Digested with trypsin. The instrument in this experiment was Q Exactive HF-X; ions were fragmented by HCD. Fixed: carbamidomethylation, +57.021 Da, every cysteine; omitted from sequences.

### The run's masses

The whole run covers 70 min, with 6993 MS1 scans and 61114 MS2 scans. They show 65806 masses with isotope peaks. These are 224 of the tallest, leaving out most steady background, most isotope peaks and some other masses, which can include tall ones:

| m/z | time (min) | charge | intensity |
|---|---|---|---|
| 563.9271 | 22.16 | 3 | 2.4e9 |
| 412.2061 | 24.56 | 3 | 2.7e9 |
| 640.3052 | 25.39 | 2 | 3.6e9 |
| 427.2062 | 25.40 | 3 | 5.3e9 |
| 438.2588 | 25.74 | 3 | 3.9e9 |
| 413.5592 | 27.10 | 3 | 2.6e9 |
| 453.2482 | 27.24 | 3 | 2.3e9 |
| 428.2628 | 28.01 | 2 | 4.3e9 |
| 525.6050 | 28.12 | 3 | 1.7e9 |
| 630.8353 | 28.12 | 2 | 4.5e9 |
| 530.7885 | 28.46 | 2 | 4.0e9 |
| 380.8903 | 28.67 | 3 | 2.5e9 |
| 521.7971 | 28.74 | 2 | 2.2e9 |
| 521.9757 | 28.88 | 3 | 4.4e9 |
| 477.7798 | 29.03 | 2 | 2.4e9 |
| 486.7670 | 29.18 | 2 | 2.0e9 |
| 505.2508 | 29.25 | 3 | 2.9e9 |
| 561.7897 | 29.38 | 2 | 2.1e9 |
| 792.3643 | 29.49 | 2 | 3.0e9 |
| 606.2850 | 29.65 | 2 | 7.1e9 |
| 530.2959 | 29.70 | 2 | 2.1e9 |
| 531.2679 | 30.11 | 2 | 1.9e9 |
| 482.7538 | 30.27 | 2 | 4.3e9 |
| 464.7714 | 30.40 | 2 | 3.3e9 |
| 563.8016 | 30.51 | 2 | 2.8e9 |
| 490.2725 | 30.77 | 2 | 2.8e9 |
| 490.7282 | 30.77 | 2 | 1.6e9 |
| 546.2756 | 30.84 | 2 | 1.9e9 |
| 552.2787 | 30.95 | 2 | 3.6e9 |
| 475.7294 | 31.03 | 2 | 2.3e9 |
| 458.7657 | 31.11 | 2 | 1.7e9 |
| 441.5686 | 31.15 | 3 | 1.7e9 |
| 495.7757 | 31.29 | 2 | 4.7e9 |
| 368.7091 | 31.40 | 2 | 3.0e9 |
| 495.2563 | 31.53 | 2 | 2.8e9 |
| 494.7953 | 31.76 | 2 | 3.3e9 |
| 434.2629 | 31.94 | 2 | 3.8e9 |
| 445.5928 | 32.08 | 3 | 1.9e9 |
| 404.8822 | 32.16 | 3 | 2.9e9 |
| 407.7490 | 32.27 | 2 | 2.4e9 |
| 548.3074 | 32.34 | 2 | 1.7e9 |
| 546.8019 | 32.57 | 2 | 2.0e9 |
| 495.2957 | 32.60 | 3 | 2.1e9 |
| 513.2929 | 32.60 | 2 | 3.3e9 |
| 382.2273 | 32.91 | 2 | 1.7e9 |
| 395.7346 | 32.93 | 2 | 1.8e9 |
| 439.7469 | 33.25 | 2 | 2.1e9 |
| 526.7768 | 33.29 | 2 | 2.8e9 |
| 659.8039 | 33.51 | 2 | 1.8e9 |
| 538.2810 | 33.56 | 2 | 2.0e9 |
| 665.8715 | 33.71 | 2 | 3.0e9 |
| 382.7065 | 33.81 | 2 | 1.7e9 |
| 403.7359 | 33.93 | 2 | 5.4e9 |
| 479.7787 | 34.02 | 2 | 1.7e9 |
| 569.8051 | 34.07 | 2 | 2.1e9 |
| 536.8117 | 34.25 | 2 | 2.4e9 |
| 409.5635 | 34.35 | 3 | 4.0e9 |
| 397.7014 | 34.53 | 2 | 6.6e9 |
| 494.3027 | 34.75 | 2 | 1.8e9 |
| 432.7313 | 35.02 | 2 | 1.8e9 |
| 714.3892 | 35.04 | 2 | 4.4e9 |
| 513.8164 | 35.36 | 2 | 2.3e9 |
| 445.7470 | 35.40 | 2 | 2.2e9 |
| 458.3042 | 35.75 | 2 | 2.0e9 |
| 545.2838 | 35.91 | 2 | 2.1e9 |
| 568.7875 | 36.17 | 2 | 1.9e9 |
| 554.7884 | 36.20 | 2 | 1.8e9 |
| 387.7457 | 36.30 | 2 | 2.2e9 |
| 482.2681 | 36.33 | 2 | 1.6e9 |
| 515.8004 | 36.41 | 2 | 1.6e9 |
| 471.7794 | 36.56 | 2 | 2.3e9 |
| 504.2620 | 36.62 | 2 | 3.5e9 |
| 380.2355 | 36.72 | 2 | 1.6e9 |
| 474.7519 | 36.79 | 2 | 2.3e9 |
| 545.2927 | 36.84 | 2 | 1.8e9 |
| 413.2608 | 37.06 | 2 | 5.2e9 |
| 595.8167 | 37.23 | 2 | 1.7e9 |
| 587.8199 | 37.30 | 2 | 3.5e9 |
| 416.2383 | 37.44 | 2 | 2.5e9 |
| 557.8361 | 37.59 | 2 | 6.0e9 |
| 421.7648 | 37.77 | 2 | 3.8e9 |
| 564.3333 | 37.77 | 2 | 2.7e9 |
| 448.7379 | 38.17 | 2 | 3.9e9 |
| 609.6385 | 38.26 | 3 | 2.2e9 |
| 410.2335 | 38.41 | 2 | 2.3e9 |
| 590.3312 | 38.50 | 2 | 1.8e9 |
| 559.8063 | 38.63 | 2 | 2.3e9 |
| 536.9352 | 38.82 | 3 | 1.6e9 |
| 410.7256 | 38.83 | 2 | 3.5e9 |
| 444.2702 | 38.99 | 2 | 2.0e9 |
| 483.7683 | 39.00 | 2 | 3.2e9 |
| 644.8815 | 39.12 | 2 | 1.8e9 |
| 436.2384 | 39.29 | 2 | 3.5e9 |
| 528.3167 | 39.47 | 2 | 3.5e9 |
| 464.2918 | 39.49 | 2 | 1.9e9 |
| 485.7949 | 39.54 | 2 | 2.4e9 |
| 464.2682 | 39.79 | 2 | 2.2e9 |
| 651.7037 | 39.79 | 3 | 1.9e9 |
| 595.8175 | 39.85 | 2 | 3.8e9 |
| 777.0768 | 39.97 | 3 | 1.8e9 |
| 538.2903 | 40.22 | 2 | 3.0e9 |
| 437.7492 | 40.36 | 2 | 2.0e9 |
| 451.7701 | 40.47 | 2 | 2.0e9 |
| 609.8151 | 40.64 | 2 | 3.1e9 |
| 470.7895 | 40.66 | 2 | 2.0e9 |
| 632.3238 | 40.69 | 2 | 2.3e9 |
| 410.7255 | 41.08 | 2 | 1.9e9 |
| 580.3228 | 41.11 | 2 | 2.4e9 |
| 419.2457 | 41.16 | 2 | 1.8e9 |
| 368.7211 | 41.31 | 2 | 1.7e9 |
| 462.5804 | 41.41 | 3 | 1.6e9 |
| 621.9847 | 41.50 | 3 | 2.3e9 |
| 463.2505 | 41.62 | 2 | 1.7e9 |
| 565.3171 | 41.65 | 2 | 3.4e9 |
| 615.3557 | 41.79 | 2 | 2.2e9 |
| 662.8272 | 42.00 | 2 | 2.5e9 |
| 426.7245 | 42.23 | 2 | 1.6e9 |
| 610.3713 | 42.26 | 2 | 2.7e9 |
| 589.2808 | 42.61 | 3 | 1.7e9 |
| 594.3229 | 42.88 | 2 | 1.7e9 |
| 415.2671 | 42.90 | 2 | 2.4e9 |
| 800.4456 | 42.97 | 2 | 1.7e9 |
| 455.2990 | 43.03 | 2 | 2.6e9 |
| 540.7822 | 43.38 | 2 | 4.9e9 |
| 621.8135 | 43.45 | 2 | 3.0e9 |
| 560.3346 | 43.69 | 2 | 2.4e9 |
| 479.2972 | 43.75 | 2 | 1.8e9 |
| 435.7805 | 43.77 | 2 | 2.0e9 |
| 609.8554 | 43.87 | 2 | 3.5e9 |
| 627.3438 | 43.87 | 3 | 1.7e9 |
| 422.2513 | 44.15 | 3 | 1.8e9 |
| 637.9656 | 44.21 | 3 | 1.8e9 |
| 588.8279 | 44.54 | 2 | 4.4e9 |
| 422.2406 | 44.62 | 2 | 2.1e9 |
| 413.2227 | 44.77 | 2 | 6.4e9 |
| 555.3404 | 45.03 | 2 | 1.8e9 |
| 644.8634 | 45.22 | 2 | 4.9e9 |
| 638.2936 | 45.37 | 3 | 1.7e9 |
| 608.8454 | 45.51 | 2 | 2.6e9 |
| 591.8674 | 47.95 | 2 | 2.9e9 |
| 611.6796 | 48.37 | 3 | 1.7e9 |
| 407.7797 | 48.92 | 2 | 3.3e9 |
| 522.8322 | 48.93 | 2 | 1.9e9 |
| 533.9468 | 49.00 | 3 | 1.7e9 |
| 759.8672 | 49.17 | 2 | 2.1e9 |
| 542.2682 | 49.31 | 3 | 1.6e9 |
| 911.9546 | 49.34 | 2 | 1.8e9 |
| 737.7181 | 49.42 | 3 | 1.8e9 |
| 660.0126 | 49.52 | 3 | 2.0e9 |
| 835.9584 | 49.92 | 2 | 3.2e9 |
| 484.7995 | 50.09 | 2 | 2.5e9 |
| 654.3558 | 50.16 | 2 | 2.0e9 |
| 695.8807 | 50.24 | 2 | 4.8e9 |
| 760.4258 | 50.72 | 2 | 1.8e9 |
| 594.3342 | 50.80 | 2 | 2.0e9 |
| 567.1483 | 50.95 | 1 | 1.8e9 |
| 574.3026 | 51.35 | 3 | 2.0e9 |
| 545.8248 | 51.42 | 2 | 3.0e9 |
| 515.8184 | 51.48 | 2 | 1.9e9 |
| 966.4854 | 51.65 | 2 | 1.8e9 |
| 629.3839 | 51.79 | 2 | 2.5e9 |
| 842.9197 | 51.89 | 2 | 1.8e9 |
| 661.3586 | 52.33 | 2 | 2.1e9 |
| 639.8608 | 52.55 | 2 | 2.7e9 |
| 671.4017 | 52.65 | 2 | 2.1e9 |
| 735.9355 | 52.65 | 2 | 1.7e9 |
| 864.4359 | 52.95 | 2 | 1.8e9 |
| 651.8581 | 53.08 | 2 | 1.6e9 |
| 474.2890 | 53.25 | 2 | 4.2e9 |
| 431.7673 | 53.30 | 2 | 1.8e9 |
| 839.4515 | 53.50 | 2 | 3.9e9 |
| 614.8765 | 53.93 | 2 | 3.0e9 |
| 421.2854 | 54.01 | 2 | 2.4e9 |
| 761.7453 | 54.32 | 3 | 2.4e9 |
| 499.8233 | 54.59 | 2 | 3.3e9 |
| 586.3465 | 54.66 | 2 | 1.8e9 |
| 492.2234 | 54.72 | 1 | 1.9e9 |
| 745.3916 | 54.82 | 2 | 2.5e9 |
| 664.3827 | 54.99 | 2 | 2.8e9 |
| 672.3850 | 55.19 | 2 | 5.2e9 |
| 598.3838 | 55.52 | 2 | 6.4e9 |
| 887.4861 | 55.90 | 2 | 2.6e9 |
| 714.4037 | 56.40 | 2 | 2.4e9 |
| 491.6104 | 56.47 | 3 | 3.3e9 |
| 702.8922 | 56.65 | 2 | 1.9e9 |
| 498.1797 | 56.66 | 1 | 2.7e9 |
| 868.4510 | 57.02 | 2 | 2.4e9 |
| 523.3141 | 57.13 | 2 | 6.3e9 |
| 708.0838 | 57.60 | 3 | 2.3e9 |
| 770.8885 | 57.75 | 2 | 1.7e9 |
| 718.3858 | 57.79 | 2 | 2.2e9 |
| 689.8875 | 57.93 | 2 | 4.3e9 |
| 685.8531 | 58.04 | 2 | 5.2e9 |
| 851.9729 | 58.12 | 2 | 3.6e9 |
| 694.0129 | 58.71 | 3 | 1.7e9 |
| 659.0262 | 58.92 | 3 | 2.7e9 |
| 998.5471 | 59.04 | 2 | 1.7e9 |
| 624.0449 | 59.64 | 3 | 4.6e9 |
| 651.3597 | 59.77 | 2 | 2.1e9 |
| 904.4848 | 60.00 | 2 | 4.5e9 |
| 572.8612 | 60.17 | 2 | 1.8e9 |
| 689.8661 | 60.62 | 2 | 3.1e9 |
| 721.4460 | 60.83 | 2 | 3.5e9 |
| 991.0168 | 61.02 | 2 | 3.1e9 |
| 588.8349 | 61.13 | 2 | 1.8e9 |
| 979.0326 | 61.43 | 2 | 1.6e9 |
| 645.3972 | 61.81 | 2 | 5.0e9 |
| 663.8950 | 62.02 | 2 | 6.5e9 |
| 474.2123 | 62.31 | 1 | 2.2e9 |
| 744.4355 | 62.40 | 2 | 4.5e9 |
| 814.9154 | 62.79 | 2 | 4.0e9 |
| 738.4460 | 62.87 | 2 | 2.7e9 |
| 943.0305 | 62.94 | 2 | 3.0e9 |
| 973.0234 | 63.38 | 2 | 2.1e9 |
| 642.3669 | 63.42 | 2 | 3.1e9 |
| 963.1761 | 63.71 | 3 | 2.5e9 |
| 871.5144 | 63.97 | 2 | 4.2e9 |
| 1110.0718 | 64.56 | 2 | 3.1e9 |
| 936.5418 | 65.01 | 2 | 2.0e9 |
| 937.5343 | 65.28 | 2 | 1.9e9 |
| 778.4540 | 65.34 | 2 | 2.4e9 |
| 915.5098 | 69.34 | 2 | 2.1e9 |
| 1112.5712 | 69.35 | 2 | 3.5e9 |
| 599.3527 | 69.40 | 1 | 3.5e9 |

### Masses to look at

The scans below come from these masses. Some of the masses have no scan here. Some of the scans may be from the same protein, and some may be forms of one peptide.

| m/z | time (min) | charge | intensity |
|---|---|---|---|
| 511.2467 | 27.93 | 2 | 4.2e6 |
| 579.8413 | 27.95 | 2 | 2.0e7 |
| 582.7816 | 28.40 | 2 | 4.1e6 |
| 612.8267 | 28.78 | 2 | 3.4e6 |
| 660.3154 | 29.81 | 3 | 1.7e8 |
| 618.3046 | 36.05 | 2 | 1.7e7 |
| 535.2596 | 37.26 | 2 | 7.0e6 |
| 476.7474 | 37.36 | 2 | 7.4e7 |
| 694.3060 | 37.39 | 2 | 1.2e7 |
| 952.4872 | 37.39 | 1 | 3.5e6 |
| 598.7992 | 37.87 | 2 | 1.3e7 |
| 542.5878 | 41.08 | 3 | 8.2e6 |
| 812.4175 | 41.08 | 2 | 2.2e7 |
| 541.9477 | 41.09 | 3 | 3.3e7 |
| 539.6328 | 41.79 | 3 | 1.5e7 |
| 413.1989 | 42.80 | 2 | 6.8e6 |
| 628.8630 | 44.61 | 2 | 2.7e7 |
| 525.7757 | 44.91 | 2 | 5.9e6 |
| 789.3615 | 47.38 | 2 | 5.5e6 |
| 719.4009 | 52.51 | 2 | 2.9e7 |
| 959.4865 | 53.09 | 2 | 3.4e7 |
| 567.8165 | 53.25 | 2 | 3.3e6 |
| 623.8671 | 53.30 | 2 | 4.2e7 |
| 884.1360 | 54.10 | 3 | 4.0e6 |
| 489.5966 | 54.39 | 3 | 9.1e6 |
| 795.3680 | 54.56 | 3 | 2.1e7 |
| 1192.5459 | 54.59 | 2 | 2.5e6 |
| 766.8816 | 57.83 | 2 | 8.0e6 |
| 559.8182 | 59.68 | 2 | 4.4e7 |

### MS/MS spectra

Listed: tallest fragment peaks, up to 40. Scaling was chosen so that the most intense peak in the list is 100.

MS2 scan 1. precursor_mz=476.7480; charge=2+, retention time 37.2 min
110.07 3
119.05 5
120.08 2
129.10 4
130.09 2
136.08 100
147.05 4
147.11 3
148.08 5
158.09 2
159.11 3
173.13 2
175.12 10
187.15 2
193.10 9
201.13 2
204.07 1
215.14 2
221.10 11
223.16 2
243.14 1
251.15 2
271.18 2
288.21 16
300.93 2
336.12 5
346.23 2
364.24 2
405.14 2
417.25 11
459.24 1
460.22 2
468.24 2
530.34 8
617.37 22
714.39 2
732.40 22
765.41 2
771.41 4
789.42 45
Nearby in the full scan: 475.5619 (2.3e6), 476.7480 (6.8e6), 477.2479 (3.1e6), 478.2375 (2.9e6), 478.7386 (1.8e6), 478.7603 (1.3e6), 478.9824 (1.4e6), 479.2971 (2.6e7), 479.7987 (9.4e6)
Match: YGDSIEIR
Reliability: confident
From: Haloacid dehalogenase (CKN69_10680, A0A7Z8G4B0)
Annotation:
- 136.08: imm. Y
- 789.42: y7
- 732.40: y6
- 617.37: y5
- 288.21: y2
- 221.10: b2
- 417.25: y3
- 175.12: y1
- 193.10: a2
- 530.34: y4
- 336.12: b3
- 771.41: y7-H2O
- 158.09: y1-NH3
- 271.18: y2-NH3
- 201.13: internal-SI
- 173.13: internal-SI-CO
- 468.24: precursor-NH3^2
- 405.14: b4-H2O
- 215.14: internal-IE-CO
- 714.39: y6-H2O
- 243.14: internal-IE

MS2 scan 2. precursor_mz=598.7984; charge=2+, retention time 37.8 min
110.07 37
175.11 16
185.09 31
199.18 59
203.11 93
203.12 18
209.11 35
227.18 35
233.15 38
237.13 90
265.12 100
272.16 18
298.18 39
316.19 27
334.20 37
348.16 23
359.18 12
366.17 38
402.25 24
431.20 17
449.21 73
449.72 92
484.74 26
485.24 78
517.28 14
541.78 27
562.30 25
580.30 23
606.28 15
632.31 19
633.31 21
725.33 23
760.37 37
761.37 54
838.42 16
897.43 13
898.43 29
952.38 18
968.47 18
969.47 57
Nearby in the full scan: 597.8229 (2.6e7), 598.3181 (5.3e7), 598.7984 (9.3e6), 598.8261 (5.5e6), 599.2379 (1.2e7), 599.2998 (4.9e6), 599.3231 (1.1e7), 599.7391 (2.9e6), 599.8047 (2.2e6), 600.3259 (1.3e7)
Match: MVQLSGYENR
Reliability: tentative
From: Spermidine/putrescine import ATP-binding protein PotA (potA, A0A2R8A302), if the peptide is right
Annotation:
- 761.37: b7-H2O
- 725.33: y6
- 203.12: a2
- 838.42: y7
- 359.18: b3

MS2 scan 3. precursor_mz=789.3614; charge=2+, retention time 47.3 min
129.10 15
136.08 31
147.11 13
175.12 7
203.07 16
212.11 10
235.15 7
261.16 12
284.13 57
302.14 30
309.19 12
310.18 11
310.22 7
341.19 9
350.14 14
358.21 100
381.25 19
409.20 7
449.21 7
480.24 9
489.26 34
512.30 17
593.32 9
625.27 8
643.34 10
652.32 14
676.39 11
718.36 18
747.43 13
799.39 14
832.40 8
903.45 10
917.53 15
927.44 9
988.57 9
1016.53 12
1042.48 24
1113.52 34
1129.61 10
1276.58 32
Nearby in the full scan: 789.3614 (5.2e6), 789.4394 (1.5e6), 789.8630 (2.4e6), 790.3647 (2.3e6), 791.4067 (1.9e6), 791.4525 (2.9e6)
Match: DSVYADQFYMPNK
Reliability: confident
From: Haloacid dehalogenase (CKN69_10680, A0A7Z8G4B0)
Annotation:
- 358.21: y3
- 284.13: b3-H2O
- 1113.52: y9
- 489.26: y4
- 1276.58: y10
- 136.08: imm. Y
- 302.14: b3
- 1042.48: y8
- 203.07: b2
- 129.10: y1-H2O
- 652.32: y5
- 350.14: internal-YAD
- 799.39: y6
- 147.11: y1
- 261.16: y2
- 212.11: internal-PN
- 341.19: y3-NH3
- 449.21: internal-VYAD

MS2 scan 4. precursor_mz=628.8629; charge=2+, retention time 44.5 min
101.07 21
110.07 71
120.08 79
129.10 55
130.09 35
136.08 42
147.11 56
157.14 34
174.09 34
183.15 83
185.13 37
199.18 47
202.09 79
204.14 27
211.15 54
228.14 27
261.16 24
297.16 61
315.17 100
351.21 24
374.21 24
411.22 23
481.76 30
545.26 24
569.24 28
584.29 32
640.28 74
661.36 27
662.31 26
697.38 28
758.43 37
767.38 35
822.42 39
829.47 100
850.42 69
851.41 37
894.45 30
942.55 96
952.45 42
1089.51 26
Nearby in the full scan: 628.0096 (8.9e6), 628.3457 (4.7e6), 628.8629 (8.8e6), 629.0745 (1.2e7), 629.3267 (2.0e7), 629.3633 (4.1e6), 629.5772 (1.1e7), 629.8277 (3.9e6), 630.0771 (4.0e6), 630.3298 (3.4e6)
Match: NSIIAFEHVVK
Reliability: confident
From: Spermidine/putrescine import ATP-binding protein PotA (potA, A0A2R8A302)
Annotation:
- 315.17: b3
- 829.47: y7
- 942.55: y8
- 120.08: imm. F
- 202.09: b2
- 110.07: imm. H
- 297.16: b3-H2O
- 147.11: y1
- 129.10: y1-H2O
- 185.13: internal-IA
- 758.43: y6
- 130.09: y1-NH3
- 174.09: a2
- 157.14: internal-IA-CO
- 894.45: b8-H2O

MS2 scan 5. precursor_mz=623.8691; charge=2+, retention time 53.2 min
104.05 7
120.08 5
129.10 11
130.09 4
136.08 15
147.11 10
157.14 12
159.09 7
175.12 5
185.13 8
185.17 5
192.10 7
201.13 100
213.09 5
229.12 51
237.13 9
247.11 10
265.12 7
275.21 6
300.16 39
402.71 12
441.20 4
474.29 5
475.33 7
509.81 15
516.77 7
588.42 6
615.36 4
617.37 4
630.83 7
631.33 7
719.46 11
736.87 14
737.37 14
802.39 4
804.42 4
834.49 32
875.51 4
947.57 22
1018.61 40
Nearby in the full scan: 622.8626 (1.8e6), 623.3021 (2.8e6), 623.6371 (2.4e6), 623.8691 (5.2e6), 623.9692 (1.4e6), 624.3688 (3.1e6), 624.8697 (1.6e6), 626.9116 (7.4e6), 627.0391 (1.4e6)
Match: DIALDMLSLKK
Reliability: confident
From: Haloacid dehalogenase (CKN69_10680, A0A7Z8G4B0)
Annotation:
- 201.13: a2
- 229.12: b2
- 1018.61: y9
- 300.16: b3
- 834.49: y7
- 947.57: y8
- 509.81: y9^2
- 157.14: internal-IA-CO
- 129.10: y1-H2O
- 719.46: y6
- 147.11: y1
- 185.13: internal-IA
- 475.33: y4
- 104.05: imm. M
- 275.21: y2
- 588.42: y5
- 474.29: y8^2
- 130.09: y1-NH3

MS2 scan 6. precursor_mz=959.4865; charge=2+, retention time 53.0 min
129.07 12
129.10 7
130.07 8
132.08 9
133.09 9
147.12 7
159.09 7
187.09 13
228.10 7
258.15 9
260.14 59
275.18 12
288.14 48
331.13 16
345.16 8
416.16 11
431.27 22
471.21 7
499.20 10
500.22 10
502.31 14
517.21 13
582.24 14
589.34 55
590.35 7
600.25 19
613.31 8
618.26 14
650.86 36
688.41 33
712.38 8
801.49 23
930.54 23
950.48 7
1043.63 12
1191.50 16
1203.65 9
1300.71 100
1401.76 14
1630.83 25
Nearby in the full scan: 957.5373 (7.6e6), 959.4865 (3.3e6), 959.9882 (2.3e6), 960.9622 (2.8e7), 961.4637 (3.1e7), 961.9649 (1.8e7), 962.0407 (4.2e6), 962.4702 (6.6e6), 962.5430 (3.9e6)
Match: TWGGDTPCLEIVSAGVQK
Reliability: confident
From: Haloacid dehalogenase (CKN69_10680, A0A7Z8G4B0)
Annotation:
- 1300.71: y12
- 260.14: a2
- 589.34: y6
- 288.14: b2
- 650.86: y12^2
- 688.41: y7
- 1630.83: y16
- 801.49: y8
- 930.54: y9
- 431.27: y4
- 600.25: b6-H2O
- 331.13: internal-GGDT
- 502.31: y5
- 618.26: b6
- 1401.76: y13
- 517.21: b5
- 275.18: y2
- 129.07: internal-AG
- 1043.63: y10
- 416.16: internal-WGGD
- 499.20: b5-H2O
- 500.22: internal-PCLE
- 1203.65: y11
- 258.15: y2-NH3
- 613.31: internal-PCLEI
- 345.16: b3
- 712.38: internal-PCLEIV
- 950.48: precursor-H2O^2
- 159.09: imm. W
- 147.12: y1
- 129.10: y1-H2O

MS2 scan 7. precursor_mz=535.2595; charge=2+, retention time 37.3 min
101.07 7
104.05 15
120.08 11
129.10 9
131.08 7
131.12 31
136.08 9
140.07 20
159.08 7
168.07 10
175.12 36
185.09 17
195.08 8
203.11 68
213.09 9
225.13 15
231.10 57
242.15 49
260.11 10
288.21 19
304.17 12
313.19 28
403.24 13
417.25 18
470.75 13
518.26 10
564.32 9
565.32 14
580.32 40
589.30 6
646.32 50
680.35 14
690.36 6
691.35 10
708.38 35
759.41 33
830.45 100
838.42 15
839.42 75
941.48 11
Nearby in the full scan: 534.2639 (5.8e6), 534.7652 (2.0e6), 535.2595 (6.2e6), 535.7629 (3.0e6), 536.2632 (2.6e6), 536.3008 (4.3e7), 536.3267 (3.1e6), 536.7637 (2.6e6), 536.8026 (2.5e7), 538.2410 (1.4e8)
Match: TEMQYELR
Reliability: confident
From: Spermidine/putrescine import ATP-binding protein PotA (potA, A0A2R8A302)
Annotation:
- 839.42: y6
- 203.11: a2
- 231.10: b2
- 580.32: y4
- 175.12: y1
- 708.38: y5
- 288.21: y2
- 417.25: y3
- 104.05: imm. M
- 691.35: y5-NH3
- 260.11: internal-MQ
- 213.09: b2-H2O
- 136.08: imm. Y
- 101.07: imm. Q
- 690.36: y5-H2O

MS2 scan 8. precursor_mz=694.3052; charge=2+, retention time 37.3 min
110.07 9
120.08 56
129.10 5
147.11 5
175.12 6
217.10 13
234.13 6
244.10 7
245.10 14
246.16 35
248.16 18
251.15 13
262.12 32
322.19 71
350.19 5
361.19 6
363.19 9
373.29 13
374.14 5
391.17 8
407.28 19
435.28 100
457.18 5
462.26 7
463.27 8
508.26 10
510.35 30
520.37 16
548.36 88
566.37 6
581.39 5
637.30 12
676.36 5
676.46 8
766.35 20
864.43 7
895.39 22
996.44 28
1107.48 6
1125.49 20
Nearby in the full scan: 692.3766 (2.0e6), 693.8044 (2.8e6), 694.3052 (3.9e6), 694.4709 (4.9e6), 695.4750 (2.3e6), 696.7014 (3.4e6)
Match: FNETEEEFDAR via the M+1 peak
Reliability: confident
From: Spermidine/putrescine import ATP-binding protein PotA (potA, A0A2R8A302)
Annotation:
- 120.08: imm. F
- 246.16: y2
- 262.12: b2
- 996.44: y8
- 895.39: y7
- 766.35: y6
- 1125.49: y9
- 245.10: b2-NH3
- 637.30: y5
- 508.26: y4
- 391.17: b3
- 234.13: a2
- 361.19: y3
- 175.12: y1
- 1107.48: y9-H2O
- 374.14: b3-NH3

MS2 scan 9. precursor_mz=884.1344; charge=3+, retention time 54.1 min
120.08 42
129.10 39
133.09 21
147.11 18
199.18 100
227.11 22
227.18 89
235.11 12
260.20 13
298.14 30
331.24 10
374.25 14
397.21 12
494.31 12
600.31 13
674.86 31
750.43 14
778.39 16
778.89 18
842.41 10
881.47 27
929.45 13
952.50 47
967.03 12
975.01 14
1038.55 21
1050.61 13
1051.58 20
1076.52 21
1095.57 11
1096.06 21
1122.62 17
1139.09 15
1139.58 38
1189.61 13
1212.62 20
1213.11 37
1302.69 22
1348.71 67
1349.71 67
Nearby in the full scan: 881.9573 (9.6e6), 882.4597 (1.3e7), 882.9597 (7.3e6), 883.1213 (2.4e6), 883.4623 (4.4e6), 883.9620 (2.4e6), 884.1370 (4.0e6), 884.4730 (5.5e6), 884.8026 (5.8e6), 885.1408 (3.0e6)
Match: LLFSGGQGGDEKIPEAVAMQQYALK
Reliability: confident
From: DUF218 domain-containing protein (CKN69_08815, A0A2R7ZVR3)
Annotation:
- 199.18: a2
- 227.18: b2
- 1348.71: y12
- 1349.71: y12 13C
- 952.50: y8
- 120.08: imm. F
- 129.10: y1-H2O
- 1213.11: y23^2 13C
- 674.86: y12^2
- 298.14: internal-PEA
- 881.47: y7
- 227.11: internal-PE
- 1302.69: b13
- 1096.06: y21^2 13C
- 1038.55: y19^2
- 1212.62: y23^2
- 1051.58: y9
- 147.11: y1
- 1122.62: y10
- 750.43: y6
- 374.25: b3
- 260.20: y2
- 1189.61: b12
- 235.11: internal-FS
- 494.31: y4
- 397.21: internal-PEAV
- 1095.57: y21^2
- 331.24: y3

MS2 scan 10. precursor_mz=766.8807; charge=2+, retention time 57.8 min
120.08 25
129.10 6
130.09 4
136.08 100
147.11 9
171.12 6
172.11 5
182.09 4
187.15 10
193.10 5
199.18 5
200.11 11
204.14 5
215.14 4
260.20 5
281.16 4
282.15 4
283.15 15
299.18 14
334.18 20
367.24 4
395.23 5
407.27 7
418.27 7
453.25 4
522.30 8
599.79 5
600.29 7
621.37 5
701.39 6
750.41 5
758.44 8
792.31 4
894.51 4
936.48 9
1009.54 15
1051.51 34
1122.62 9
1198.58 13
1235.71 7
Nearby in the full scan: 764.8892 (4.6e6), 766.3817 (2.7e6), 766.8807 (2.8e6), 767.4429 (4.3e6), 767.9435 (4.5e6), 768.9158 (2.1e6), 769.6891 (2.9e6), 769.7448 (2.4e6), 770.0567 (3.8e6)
Match: TAFYYWPNAMIR
Reliability: tentative
From: DUF218 domain-containing protein (CKN69_08815, A0A2R7ZVR3), if the peptide is right
Annotation:
- 136.08: imm. Y
- 120.08: imm. F
- 701.39: y6

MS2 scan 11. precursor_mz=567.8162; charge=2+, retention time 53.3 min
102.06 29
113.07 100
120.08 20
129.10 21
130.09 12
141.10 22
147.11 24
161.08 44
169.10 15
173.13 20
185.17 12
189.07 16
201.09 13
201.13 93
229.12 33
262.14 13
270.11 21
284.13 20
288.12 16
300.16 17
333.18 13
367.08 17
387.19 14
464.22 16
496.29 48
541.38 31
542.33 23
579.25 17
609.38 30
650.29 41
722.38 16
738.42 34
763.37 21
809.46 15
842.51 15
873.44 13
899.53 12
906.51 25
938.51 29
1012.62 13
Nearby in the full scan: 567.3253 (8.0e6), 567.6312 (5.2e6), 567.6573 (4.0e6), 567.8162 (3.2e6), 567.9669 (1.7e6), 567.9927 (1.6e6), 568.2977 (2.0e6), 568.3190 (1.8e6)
Against scan 5, this peptide measures about 112.11 Da lighter. Shared peaks include that scan's b2, b3 and y1. Shifted by that mass: scan 5's y7 to 722.38 (y6 here), y9 to 906.51 (y8 here).
Match: DIALDM[+15.9949]LSLK
Reliability: fairly confident
From: Haloacid dehalogenase (CKN69_10680, A0A7Z8G4B0)
Annotation:
- 201.13: a2
- 229.12: b2
- 906.51: y8
- 147.11: y1
- 129.10: y1-H2O
- 300.16: b3
- 722.38: y6
- 842.51: y8-CH4SO
- 130.09: y1-NH3
Likely co-fragmented peptide: RIPEIEAEIADMADK [z=3] - y2 262.14, y3 333.18, y4 464.22, b4 496.29, y5 579.25, b5 609.38, y6 650.29, b6 738.42, y7 763.37, b7 809.46, b8 938.51

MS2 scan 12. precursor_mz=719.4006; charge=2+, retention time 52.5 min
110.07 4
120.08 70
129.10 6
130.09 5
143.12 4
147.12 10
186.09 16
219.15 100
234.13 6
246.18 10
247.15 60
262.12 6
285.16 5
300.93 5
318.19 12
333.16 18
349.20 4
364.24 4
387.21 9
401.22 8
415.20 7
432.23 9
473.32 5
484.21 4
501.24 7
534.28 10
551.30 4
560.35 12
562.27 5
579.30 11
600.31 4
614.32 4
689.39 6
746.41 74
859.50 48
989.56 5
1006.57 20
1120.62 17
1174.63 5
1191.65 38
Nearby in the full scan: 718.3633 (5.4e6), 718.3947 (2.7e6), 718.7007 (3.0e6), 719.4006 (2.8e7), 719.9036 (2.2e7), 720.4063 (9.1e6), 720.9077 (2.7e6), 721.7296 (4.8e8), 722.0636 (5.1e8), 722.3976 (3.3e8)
Match: FVANFIGESNIVK
Reliability: confident
From: Spermidine/putrescine import ATP-binding protein PotA (potA, A0A2R8A302)
Annotation:
- 219.15: a2
- 746.41: y7
- 120.08: imm. F
- 247.15: b2
- 859.50: y8
- 1191.65: y11
- 1006.57: y9
- 333.16: internal-ANF
- 1120.62: y10
- 186.09: internal-AN
- 318.19: b3
- 560.35: y5
- 579.30: b5
- 147.12: y1
- 246.18: y2
- 432.23: b4
- 415.20: b4-NH3
- 689.39: y6
- 234.13: internal-NF-CO
- 262.12: internal-NF
- 129.10: y1-H2O
- 1174.63: y11-NH3
- 562.27: b5-NH3
- 473.32: y4
- 285.16: internal-VAN
- 130.09: y1-NH3
- 551.30: a5

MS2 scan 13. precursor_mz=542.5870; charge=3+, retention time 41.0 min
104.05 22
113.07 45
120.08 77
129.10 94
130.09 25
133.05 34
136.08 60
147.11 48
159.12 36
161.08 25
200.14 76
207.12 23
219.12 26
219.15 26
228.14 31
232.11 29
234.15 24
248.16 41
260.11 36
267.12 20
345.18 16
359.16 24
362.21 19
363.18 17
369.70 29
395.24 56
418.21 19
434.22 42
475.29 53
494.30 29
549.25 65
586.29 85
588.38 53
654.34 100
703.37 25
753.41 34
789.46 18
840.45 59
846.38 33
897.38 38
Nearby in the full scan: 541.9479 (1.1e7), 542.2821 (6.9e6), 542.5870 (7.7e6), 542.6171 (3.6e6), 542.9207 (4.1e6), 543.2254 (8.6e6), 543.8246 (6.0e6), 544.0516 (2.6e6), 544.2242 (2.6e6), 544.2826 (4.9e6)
Match: FVGHTFECVDAGMR
Reliability: tentative
From: Spermidine/putrescine import ATP-binding protein PotA (potA, A0A2R8A302), if the peptide is right
Annotation:
- 120.08: imm. F
- 549.25: y5
- 434.22: y4
- 219.15: a2
- 104.05: imm. M
- 363.18: y3

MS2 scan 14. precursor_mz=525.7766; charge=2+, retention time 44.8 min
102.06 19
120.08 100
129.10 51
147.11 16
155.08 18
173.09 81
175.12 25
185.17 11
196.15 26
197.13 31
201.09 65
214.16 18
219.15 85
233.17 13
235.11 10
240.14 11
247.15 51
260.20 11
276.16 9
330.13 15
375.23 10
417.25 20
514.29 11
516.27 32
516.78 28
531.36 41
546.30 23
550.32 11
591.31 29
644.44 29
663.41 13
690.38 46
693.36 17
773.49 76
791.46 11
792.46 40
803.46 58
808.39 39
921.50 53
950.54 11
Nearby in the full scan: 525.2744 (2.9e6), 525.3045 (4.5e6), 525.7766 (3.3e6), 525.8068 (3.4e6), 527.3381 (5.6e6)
Match: QIDFEIER via the M+1 peak
Reliability: fairly confident
From: Spermidine/putrescine import ATP-binding protein PotA (potA, A0A2R8A302)
Annotation:
- 120.08: imm. F
- 808.39: y6
- 516.27: precursor-H2O^2
- 175.12: y1
- 546.30: y4
- 417.25: y3
- 102.06: imm. E
- 214.16: a2
- 693.36: y5

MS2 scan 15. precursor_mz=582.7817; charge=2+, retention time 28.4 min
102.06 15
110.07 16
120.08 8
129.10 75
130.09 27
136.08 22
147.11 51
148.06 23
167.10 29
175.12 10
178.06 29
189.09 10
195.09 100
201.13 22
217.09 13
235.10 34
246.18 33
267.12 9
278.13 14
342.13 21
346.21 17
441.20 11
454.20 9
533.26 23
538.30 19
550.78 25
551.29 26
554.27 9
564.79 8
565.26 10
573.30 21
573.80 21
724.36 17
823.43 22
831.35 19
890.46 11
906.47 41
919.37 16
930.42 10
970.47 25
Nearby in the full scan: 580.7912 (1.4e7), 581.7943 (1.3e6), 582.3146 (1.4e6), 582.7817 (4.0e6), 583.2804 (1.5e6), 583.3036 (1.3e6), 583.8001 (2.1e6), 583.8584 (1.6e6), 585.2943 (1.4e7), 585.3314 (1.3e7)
Match: GHM[+15.9949]VADYEVK
Reliability: confident
From: Spermidine/putrescine import ATP-binding protein PotA (potA, A0A2R8A302)
Annotation:
- 195.09: b2
- 129.10: y1-H2O
- 147.11: y1
- 906.47: y8-CH4SO
- 246.18: y2
- 167.10: a2
- 130.09: y1-NH3
- 550.78: precursor-CH4SO^2
- 970.47: y8
- 823.43: y7
- 136.08: imm. Y
- 342.13: b3
- 538.30: y4
- 724.36: y6
- 919.37: b8
- 110.07: imm. H
- 102.06: imm. E
- 278.13: b3-CH4SO
- 441.20: b4
- 554.27: y9^2

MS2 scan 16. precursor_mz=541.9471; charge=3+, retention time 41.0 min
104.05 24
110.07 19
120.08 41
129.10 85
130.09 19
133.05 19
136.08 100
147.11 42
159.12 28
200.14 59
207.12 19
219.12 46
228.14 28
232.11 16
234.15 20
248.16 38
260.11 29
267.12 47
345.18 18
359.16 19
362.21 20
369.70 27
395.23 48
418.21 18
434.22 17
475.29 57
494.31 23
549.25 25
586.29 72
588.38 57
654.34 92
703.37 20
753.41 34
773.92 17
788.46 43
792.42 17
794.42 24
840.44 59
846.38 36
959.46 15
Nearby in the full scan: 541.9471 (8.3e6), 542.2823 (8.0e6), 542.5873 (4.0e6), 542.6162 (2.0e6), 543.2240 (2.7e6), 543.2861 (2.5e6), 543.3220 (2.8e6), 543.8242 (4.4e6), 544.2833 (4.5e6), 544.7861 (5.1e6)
Match: NLKDDPTSVCVFTK
Reliability: confident
From: Haloacid dehalogenase (CKN69_10680, A0A7Z8G4B0)
Annotation:
- 654.34: y5
- 129.10: y1-H2O
- 586.29: b5
- 840.44: y7
- 200.14: a2
- 395.23: y3
- 147.11: y1
- 120.08: imm. F
- 248.16: y2
- 753.41: y6
- 228.14: b2
- 494.31: y4
- 133.05: imm. C(cam)
- 130.09: y1-NH3
- 359.16: internal-KDD

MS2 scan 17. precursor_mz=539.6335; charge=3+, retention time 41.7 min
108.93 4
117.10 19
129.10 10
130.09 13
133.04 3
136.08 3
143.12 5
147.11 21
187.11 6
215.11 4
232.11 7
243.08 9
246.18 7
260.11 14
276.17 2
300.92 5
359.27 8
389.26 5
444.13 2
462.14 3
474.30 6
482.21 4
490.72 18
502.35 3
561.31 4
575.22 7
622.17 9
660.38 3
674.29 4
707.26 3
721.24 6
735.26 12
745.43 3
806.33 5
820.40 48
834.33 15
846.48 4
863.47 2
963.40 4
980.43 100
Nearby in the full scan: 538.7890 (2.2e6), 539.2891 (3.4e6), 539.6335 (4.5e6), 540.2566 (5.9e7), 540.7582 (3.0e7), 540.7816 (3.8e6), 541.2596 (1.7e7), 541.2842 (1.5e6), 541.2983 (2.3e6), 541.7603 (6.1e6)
Match: unidentified

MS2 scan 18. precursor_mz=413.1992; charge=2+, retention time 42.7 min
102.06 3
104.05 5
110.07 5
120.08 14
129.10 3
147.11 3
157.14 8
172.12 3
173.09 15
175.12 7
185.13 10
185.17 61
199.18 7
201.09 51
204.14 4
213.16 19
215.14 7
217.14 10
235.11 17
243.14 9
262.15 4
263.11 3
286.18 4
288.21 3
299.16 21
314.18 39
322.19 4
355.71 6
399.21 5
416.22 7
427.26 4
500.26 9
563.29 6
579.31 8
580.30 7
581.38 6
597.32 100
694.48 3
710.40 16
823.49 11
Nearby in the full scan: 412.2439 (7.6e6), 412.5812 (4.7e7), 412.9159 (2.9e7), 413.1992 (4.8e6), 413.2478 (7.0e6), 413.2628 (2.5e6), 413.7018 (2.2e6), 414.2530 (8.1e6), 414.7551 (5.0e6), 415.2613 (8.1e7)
Match: DFFPDGK
Reliability: fairly confident
From: Haloacid dehalogenase (CKN69_10680, A0A7Z8G4B0)
Annotation:
- 235.11: a2
- 120.08: imm. F
- 416.22: y4
- 563.29: y5
- 204.14: y2
- 129.10: y1-H2O
- 263.11: b2
- 147.11: y1
Likely co-fragmented peptide: VLAELLPTHSR [z=3] - y1 175.12, b2 213.16, y2 262.15, y3 399.21, y4 500.26, y5 597.32, y6 710.40, y7 823.49

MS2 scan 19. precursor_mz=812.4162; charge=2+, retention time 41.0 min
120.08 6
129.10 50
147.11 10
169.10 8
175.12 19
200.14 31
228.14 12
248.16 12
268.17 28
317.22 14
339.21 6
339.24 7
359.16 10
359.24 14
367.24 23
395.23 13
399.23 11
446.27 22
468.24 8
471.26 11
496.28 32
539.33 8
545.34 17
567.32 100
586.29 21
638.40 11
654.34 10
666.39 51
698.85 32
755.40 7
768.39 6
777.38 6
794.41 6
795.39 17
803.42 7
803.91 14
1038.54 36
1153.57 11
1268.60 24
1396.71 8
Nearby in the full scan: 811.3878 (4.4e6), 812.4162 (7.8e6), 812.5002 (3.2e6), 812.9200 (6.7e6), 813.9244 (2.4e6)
Same neutral mass as scan 16, in a different charge state and at about the same time. Shared peaks include scan 16's b2, b5, y1, y2, y3 and y5.
Match: NLKDDPTSVCVFTK
Reliability: confident
From: Haloacid dehalogenase (CKN69_10680, A0A7Z8G4B0)
Annotation:
- 129.10: y1-H2O
- 1038.54: y9
- 698.85: y12^2
- 200.14: a2
- 1268.60: y11
- 586.29: b5
- 803.91: precursor-NH3^2
- 395.23: y3
- 228.14: b2
- 248.16: y2
- 1153.57: y10
- 471.26: b4
- 147.11: y1
- 359.16: internal-KDD
- 654.34: y5
- 1396.71: y12
- 803.42: precursor-H2O^2
- 755.40: y13^2
- 339.21: b3-NH3
- 120.08: imm. F

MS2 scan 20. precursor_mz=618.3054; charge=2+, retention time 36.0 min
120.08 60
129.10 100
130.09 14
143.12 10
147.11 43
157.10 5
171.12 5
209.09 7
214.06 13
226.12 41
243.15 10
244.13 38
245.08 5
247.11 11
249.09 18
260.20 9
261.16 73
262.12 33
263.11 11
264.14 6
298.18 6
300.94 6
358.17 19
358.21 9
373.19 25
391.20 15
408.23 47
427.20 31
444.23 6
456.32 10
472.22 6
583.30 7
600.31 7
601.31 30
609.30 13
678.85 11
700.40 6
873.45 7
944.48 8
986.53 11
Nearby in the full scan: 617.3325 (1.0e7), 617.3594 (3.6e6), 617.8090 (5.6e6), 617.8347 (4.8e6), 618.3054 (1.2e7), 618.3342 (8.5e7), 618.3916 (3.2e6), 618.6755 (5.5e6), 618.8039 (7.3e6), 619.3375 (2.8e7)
Match: QYDEDEPVLK
Reliability: fairly confident
From: Spermidine/putrescine import ATP-binding protein PotA (potA, A0A2R8A302)
Annotation:
- 129.10: y1-H2O
- 147.11: y1
- 130.09: y1-NH3
- 609.30: precursor-H2O^2
- 456.32: y4
- 260.20: y2
- 944.48: y8
- 264.14: a2
- 700.40: y6

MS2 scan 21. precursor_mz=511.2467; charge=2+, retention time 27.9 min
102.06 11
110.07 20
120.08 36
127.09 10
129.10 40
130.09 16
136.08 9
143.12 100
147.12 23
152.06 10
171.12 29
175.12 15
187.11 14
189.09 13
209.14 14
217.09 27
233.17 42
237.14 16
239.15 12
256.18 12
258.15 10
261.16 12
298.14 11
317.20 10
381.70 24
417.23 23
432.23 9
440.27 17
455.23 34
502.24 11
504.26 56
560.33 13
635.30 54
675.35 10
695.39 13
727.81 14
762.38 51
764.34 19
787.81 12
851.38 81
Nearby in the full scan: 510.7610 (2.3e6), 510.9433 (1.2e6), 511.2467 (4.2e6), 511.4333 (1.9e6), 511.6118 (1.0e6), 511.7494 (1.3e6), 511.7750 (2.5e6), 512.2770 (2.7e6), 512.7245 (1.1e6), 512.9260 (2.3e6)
Match: GISEMSGGQR
Reliability: confident
From: Spermidine/putrescine import ATP-binding protein PotA (potA, A0A2R8A302)
Annotation:
- 143.12: a2
- 851.38: y8
- 504.26: y5
- 635.30: y6
- 171.12: b2
- 217.09: internal-SE
- 417.23: y4
- 764.34: y7
- 175.12: y1
- 189.09: internal-SE-CO
- 502.24: precursor-H2O^2
- 102.06: imm. E
- 258.15: b3

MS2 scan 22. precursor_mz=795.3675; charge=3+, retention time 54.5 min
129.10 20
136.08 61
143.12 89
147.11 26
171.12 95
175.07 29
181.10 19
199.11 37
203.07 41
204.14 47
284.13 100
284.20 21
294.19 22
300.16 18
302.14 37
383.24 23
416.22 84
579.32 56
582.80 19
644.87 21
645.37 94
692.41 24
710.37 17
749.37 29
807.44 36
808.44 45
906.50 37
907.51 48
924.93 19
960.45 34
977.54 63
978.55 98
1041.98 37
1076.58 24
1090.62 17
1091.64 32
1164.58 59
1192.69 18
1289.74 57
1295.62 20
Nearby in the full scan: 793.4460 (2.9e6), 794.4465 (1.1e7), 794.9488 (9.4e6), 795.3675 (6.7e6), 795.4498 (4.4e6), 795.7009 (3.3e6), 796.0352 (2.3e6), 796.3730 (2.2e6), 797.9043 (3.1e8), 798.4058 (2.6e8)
Relative to scan 3, the neutral mass is about 806.37 Da heavier. Shared peaks include that scan's b2, b3 and y1. Moved by the same mass: scan 3's y3 to 1164.58 (y10 here), y4 to 1295.62 (y11 here).
Match: DSVYADQFYMPNKDFFPDGK
Reliability: fairly confident
From: Haloacid dehalogenase (CKN69_10680, A0A7Z8G4B0)
Annotation:
- 284.13: b3-H2O
- 416.22: y4
- 136.08: imm. Y
- 1164.58: y10
- 204.14: y2
- 203.07: b2
- 302.14: b3
- 1041.98: y17^2
- 960.45: y16^2
- 749.37: internal-PNKDFF
- 175.07: a2
- 147.11: y1
- 129.10: y1-H2O
- 1295.62: y11
- 924.93: y15^2
- 582.80: y10^2
- 710.37: y6
Likely co-fragmented peptide: GIEPTIAVDLPAYTK [z=2] - b2 171.12, b3 300.16, y5 579.32, y6 692.41, y7 807.44, y8 906.50, y9 977.54, y10 1090.62

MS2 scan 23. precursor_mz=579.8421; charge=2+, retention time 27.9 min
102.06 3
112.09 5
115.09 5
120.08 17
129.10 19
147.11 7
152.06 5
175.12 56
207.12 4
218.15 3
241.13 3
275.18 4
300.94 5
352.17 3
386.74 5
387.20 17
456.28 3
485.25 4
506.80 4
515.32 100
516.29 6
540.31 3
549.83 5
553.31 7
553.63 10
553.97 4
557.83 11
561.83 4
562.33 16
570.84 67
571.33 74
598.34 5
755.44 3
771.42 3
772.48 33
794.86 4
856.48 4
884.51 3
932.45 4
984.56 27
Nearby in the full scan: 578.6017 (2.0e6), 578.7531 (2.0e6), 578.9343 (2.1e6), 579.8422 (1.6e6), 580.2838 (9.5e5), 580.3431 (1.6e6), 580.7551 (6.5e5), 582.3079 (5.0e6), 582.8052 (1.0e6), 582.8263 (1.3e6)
Match: not identified

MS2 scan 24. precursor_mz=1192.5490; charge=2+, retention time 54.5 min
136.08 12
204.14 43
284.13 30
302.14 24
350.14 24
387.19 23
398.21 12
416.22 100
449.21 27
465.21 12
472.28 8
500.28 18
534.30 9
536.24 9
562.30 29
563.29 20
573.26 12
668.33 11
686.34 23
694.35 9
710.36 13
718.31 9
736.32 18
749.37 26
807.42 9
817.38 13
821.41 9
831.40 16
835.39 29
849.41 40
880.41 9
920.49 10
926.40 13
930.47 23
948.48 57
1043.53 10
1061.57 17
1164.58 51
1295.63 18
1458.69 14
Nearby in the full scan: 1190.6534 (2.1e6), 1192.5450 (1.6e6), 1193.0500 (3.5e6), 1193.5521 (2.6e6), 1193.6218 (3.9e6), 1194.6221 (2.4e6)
Same neutral mass as scan 22, at another charge and at about the same time. Recurring here: that scan's b3, y2, y4, y6, y10 and y11.
Match: DSVYADQFYMPNKDFFPDGK
Reliability: confident
From: Haloacid dehalogenase (CKN69_10680, A0A7Z8G4B0)
Annotation:
- 416.22: y4
- 1164.58: y10
- 204.14: y2
- 284.13: b3-H2O
- 449.21: internal-VYAD
- 749.37: internal-PNKDFF
- 302.14: b3
- 350.14: internal-YAD
- 563.29: y5
- 1295.63: y11
- 1458.69: y12
- 710.36: y6
- 926.40: b8
- 398.21: y4-H2O
- 465.21: b4
- 136.08: imm. Y
- 536.24: b5

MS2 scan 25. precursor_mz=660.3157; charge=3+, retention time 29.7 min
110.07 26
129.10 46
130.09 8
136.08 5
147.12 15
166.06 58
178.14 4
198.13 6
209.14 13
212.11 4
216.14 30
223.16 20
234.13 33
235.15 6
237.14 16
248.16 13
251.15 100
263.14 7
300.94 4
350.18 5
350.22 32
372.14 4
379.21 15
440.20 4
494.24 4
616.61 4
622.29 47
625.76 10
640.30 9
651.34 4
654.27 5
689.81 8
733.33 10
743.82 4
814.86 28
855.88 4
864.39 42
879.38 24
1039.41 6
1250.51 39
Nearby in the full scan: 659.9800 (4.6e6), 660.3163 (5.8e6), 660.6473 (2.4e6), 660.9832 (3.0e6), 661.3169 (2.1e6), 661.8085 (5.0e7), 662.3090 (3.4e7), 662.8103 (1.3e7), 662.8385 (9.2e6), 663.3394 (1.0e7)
Match: no reliable match

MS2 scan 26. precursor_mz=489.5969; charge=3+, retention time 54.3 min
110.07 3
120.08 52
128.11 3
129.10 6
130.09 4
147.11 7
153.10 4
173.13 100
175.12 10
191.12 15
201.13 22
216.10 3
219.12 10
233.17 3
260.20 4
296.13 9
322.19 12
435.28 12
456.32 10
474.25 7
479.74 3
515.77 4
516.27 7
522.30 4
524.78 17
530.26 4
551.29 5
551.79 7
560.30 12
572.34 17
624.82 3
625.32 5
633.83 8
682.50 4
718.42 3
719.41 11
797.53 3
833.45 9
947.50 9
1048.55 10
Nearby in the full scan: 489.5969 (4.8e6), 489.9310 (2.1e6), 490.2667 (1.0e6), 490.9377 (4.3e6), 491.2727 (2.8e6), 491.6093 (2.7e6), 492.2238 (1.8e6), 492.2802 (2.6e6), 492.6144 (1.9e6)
Match: SLFATNNFHLFR
Reliability: confident
From: DUF218 domain-containing protein (CKN69_08815, A0A2R7ZVR3)
Annotation:
- 173.13: a2
- 120.08: imm. F
- 201.13: b2
- 524.78: y8^2
- 572.34: y4
- 191.12: internal-FA-CO
- 560.30: y9^2
- 322.19: y2
- 435.28: y3
- 719.41: y5
- 1048.55: y8
- 175.12: y1
- 219.12: internal-FA
- 833.45: y6
- 947.50: y7
- 633.83: y10^2
- 516.27: y8-NH3^2
- 474.25: y7^2
- 551.79: y9-NH3^2
- 625.32: y10-NH3^2
- 551.29: y9-H2O^2
- 515.77: y8-H2O^2
- 216.10: internal-TN
- 110.07: imm. H
- 624.82: y10-H2O^2

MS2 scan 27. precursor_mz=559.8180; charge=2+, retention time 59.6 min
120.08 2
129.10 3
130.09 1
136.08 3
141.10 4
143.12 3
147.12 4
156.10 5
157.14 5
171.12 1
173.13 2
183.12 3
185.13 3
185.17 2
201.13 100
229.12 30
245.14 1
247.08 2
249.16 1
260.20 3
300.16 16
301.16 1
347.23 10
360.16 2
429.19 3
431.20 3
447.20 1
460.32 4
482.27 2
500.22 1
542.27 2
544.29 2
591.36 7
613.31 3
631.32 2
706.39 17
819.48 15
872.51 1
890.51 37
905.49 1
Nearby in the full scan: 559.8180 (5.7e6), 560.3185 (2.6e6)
Relative to scan 11, this peptide measures about 16.00 Da lighter. Shared peaks include that scan's b2, b3 and y1. Shifted by that mass: scan 11's y6 to 706.39, y8 to 890.51.
Match: DIALDMLSLK
Reliability: confident
From: Haloacid dehalogenase (CKN69_10680, A0A7Z8G4B0)
Annotation:
- 201.13: a2
- 890.51: y8
- 229.12: b2
- 706.39: y6
- 300.16: b3
- 819.48: y7
- 347.23: y3
- 591.36: y5
- 157.14: internal-IA-CO
- 147.12: y1
- 460.32: y4
- 260.20: y2
- 129.10: y1-H2O
- 431.20: internal-ALDM
- 185.13: internal-IA
- 360.16: internal-LDM
- 247.08: internal-DM
- 447.20: internal-DMLS
- 872.51: y8-H2O
- 245.14: internal-ML
- 130.09: y1-NH3

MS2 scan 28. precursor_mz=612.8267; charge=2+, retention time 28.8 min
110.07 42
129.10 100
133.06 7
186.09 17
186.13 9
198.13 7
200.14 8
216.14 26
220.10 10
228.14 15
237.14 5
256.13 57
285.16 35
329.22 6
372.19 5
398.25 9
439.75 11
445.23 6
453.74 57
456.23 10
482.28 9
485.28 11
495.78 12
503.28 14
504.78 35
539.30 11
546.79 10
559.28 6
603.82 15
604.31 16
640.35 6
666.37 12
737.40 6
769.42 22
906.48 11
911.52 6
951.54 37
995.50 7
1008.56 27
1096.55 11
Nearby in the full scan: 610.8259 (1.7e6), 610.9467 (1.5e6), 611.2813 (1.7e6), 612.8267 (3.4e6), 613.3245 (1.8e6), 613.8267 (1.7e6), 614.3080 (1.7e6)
Match: KTEEAPLHVSN
Reliability: confident
From: Phosphoserine aminotransferase (serC, A0AAW8R9F3)
Annotation:
- 453.74: b8^2
- 110.07: imm. H
- 285.16: y5^2
- 769.42: b7
- 604.31: precursor-NH3^2
- 603.82: precursor-H2O^2
- 503.28: b9^2
- 666.37: y6
- 906.48: b8
- 1096.55: y10
- 456.23: y4
- 546.79: b10^2
- 220.10: y2
- 133.06: y1
- 995.50: y9
- 737.40: y7
- 559.28: b5
- 445.23: b8-NH3^2

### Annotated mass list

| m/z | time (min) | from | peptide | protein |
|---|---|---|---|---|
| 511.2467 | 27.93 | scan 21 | GISEMSGGQR | potA |
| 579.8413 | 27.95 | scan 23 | unassigned | - |
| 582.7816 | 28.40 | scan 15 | GHM[+15.9949]VADYEVK | potA |
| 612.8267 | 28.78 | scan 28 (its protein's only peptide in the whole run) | KTEEAPLHVSN | serC (rests on one peptide) |
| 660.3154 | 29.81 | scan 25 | unassigned | - |
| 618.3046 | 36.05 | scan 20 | QYDEDEPVLK | potA |
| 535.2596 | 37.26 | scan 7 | TEMQYELR | potA |
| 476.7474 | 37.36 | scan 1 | YGDSIEIR | Haloacid dehalogenase (A0A7Z8G4B0) |
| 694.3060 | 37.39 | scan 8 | FNETEEEFDAR via the M+1 peak | potA |
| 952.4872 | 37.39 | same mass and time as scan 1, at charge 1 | YGDSIEIR | Haloacid dehalogenase (A0A7Z8G4B0) |
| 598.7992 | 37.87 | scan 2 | MVQLSGYENR (uncertain) | potA, if the peptide is right |
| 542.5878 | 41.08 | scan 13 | FVGHTFECVDAGMR (uncertain) | potA, if the peptide is right |
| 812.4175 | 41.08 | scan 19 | NLKDDPTSVCVFTK | Haloacid dehalogenase (A0A7Z8G4B0) |
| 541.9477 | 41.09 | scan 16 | NLKDDPTSVCVFTK | Haloacid dehalogenase (A0A7Z8G4B0) |
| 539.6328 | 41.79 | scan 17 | unassigned | - |
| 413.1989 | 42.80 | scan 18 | DFFPDGK | Haloacid dehalogenase (A0A7Z8G4B0) |
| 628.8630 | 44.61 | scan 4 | NSIIAFEHVVK | potA |
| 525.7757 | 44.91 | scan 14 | QIDFEIER via the M+1 peak | potA |
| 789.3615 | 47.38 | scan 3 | DSVYADQFYMPNK | Haloacid dehalogenase (A0A7Z8G4B0) |
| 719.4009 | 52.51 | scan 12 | FVANFIGESNIVK | potA |
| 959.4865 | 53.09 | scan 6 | TWGGDTPCLEIVSAGVQK | Haloacid dehalogenase (A0A7Z8G4B0) |
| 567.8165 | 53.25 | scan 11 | DIALDM[+15.9949]LSLK | Haloacid dehalogenase (A0A7Z8G4B0) |
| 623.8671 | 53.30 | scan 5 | DIALDMLSLKK | Haloacid dehalogenase (A0A7Z8G4B0) |
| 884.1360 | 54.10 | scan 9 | LLFSGGQGGDEKIPEAVAMQQYALK | DUF218 domain-containing protein (A0A2R7ZVR3) |
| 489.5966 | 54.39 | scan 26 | SLFATNNFHLFR | DUF218 domain-containing protein (A0A2R7ZVR3) |
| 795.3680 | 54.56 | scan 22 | DSVYADQFYMPNKDFFPDGK | Haloacid dehalogenase (A0A7Z8G4B0) |
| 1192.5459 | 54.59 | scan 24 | DSVYADQFYMPNKDFFPDGK | Haloacid dehalogenase (A0A7Z8G4B0) |
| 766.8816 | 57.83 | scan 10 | TAFYYWPNAMIR (only a guess) | DUF218 domain-containing protein (A0A2R7ZVR3), if the peptide is right |
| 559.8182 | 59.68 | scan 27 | DIALDMLSLK | Haloacid dehalogenase (A0A7Z8G4B0) |

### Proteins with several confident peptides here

- Scans 1, 3, 5, 6, 11, 16, 18, 19, 22, 24 and 27: 8 peptides of Haloacid dehalogenase (CKN69_10680, A0A7Z8G4B0). These scans cover residues 90-100, 113-132, 142-155 and 170-195 of its 270 residues.
- Scans 4, 7, 8, 12, 14, 15, 20 and 21: 8 peptides of Spermidine/putrescine import ATP-binding protein PotA (potA, A0A2R8A302). These scans cover residues 4-32, 134-143, 174-181, 233-255 and 347-357 of its 364 residues. Scans 2 and 13 may belong here too.
- Scans 9 and 26: 2 peptides of DUF218 domain-containing protein (CKN69_08815, A0A2R7ZVR3). These scans cover residues 206-230 and 269-280 of its 345 residues. Scan 10 may belong here too.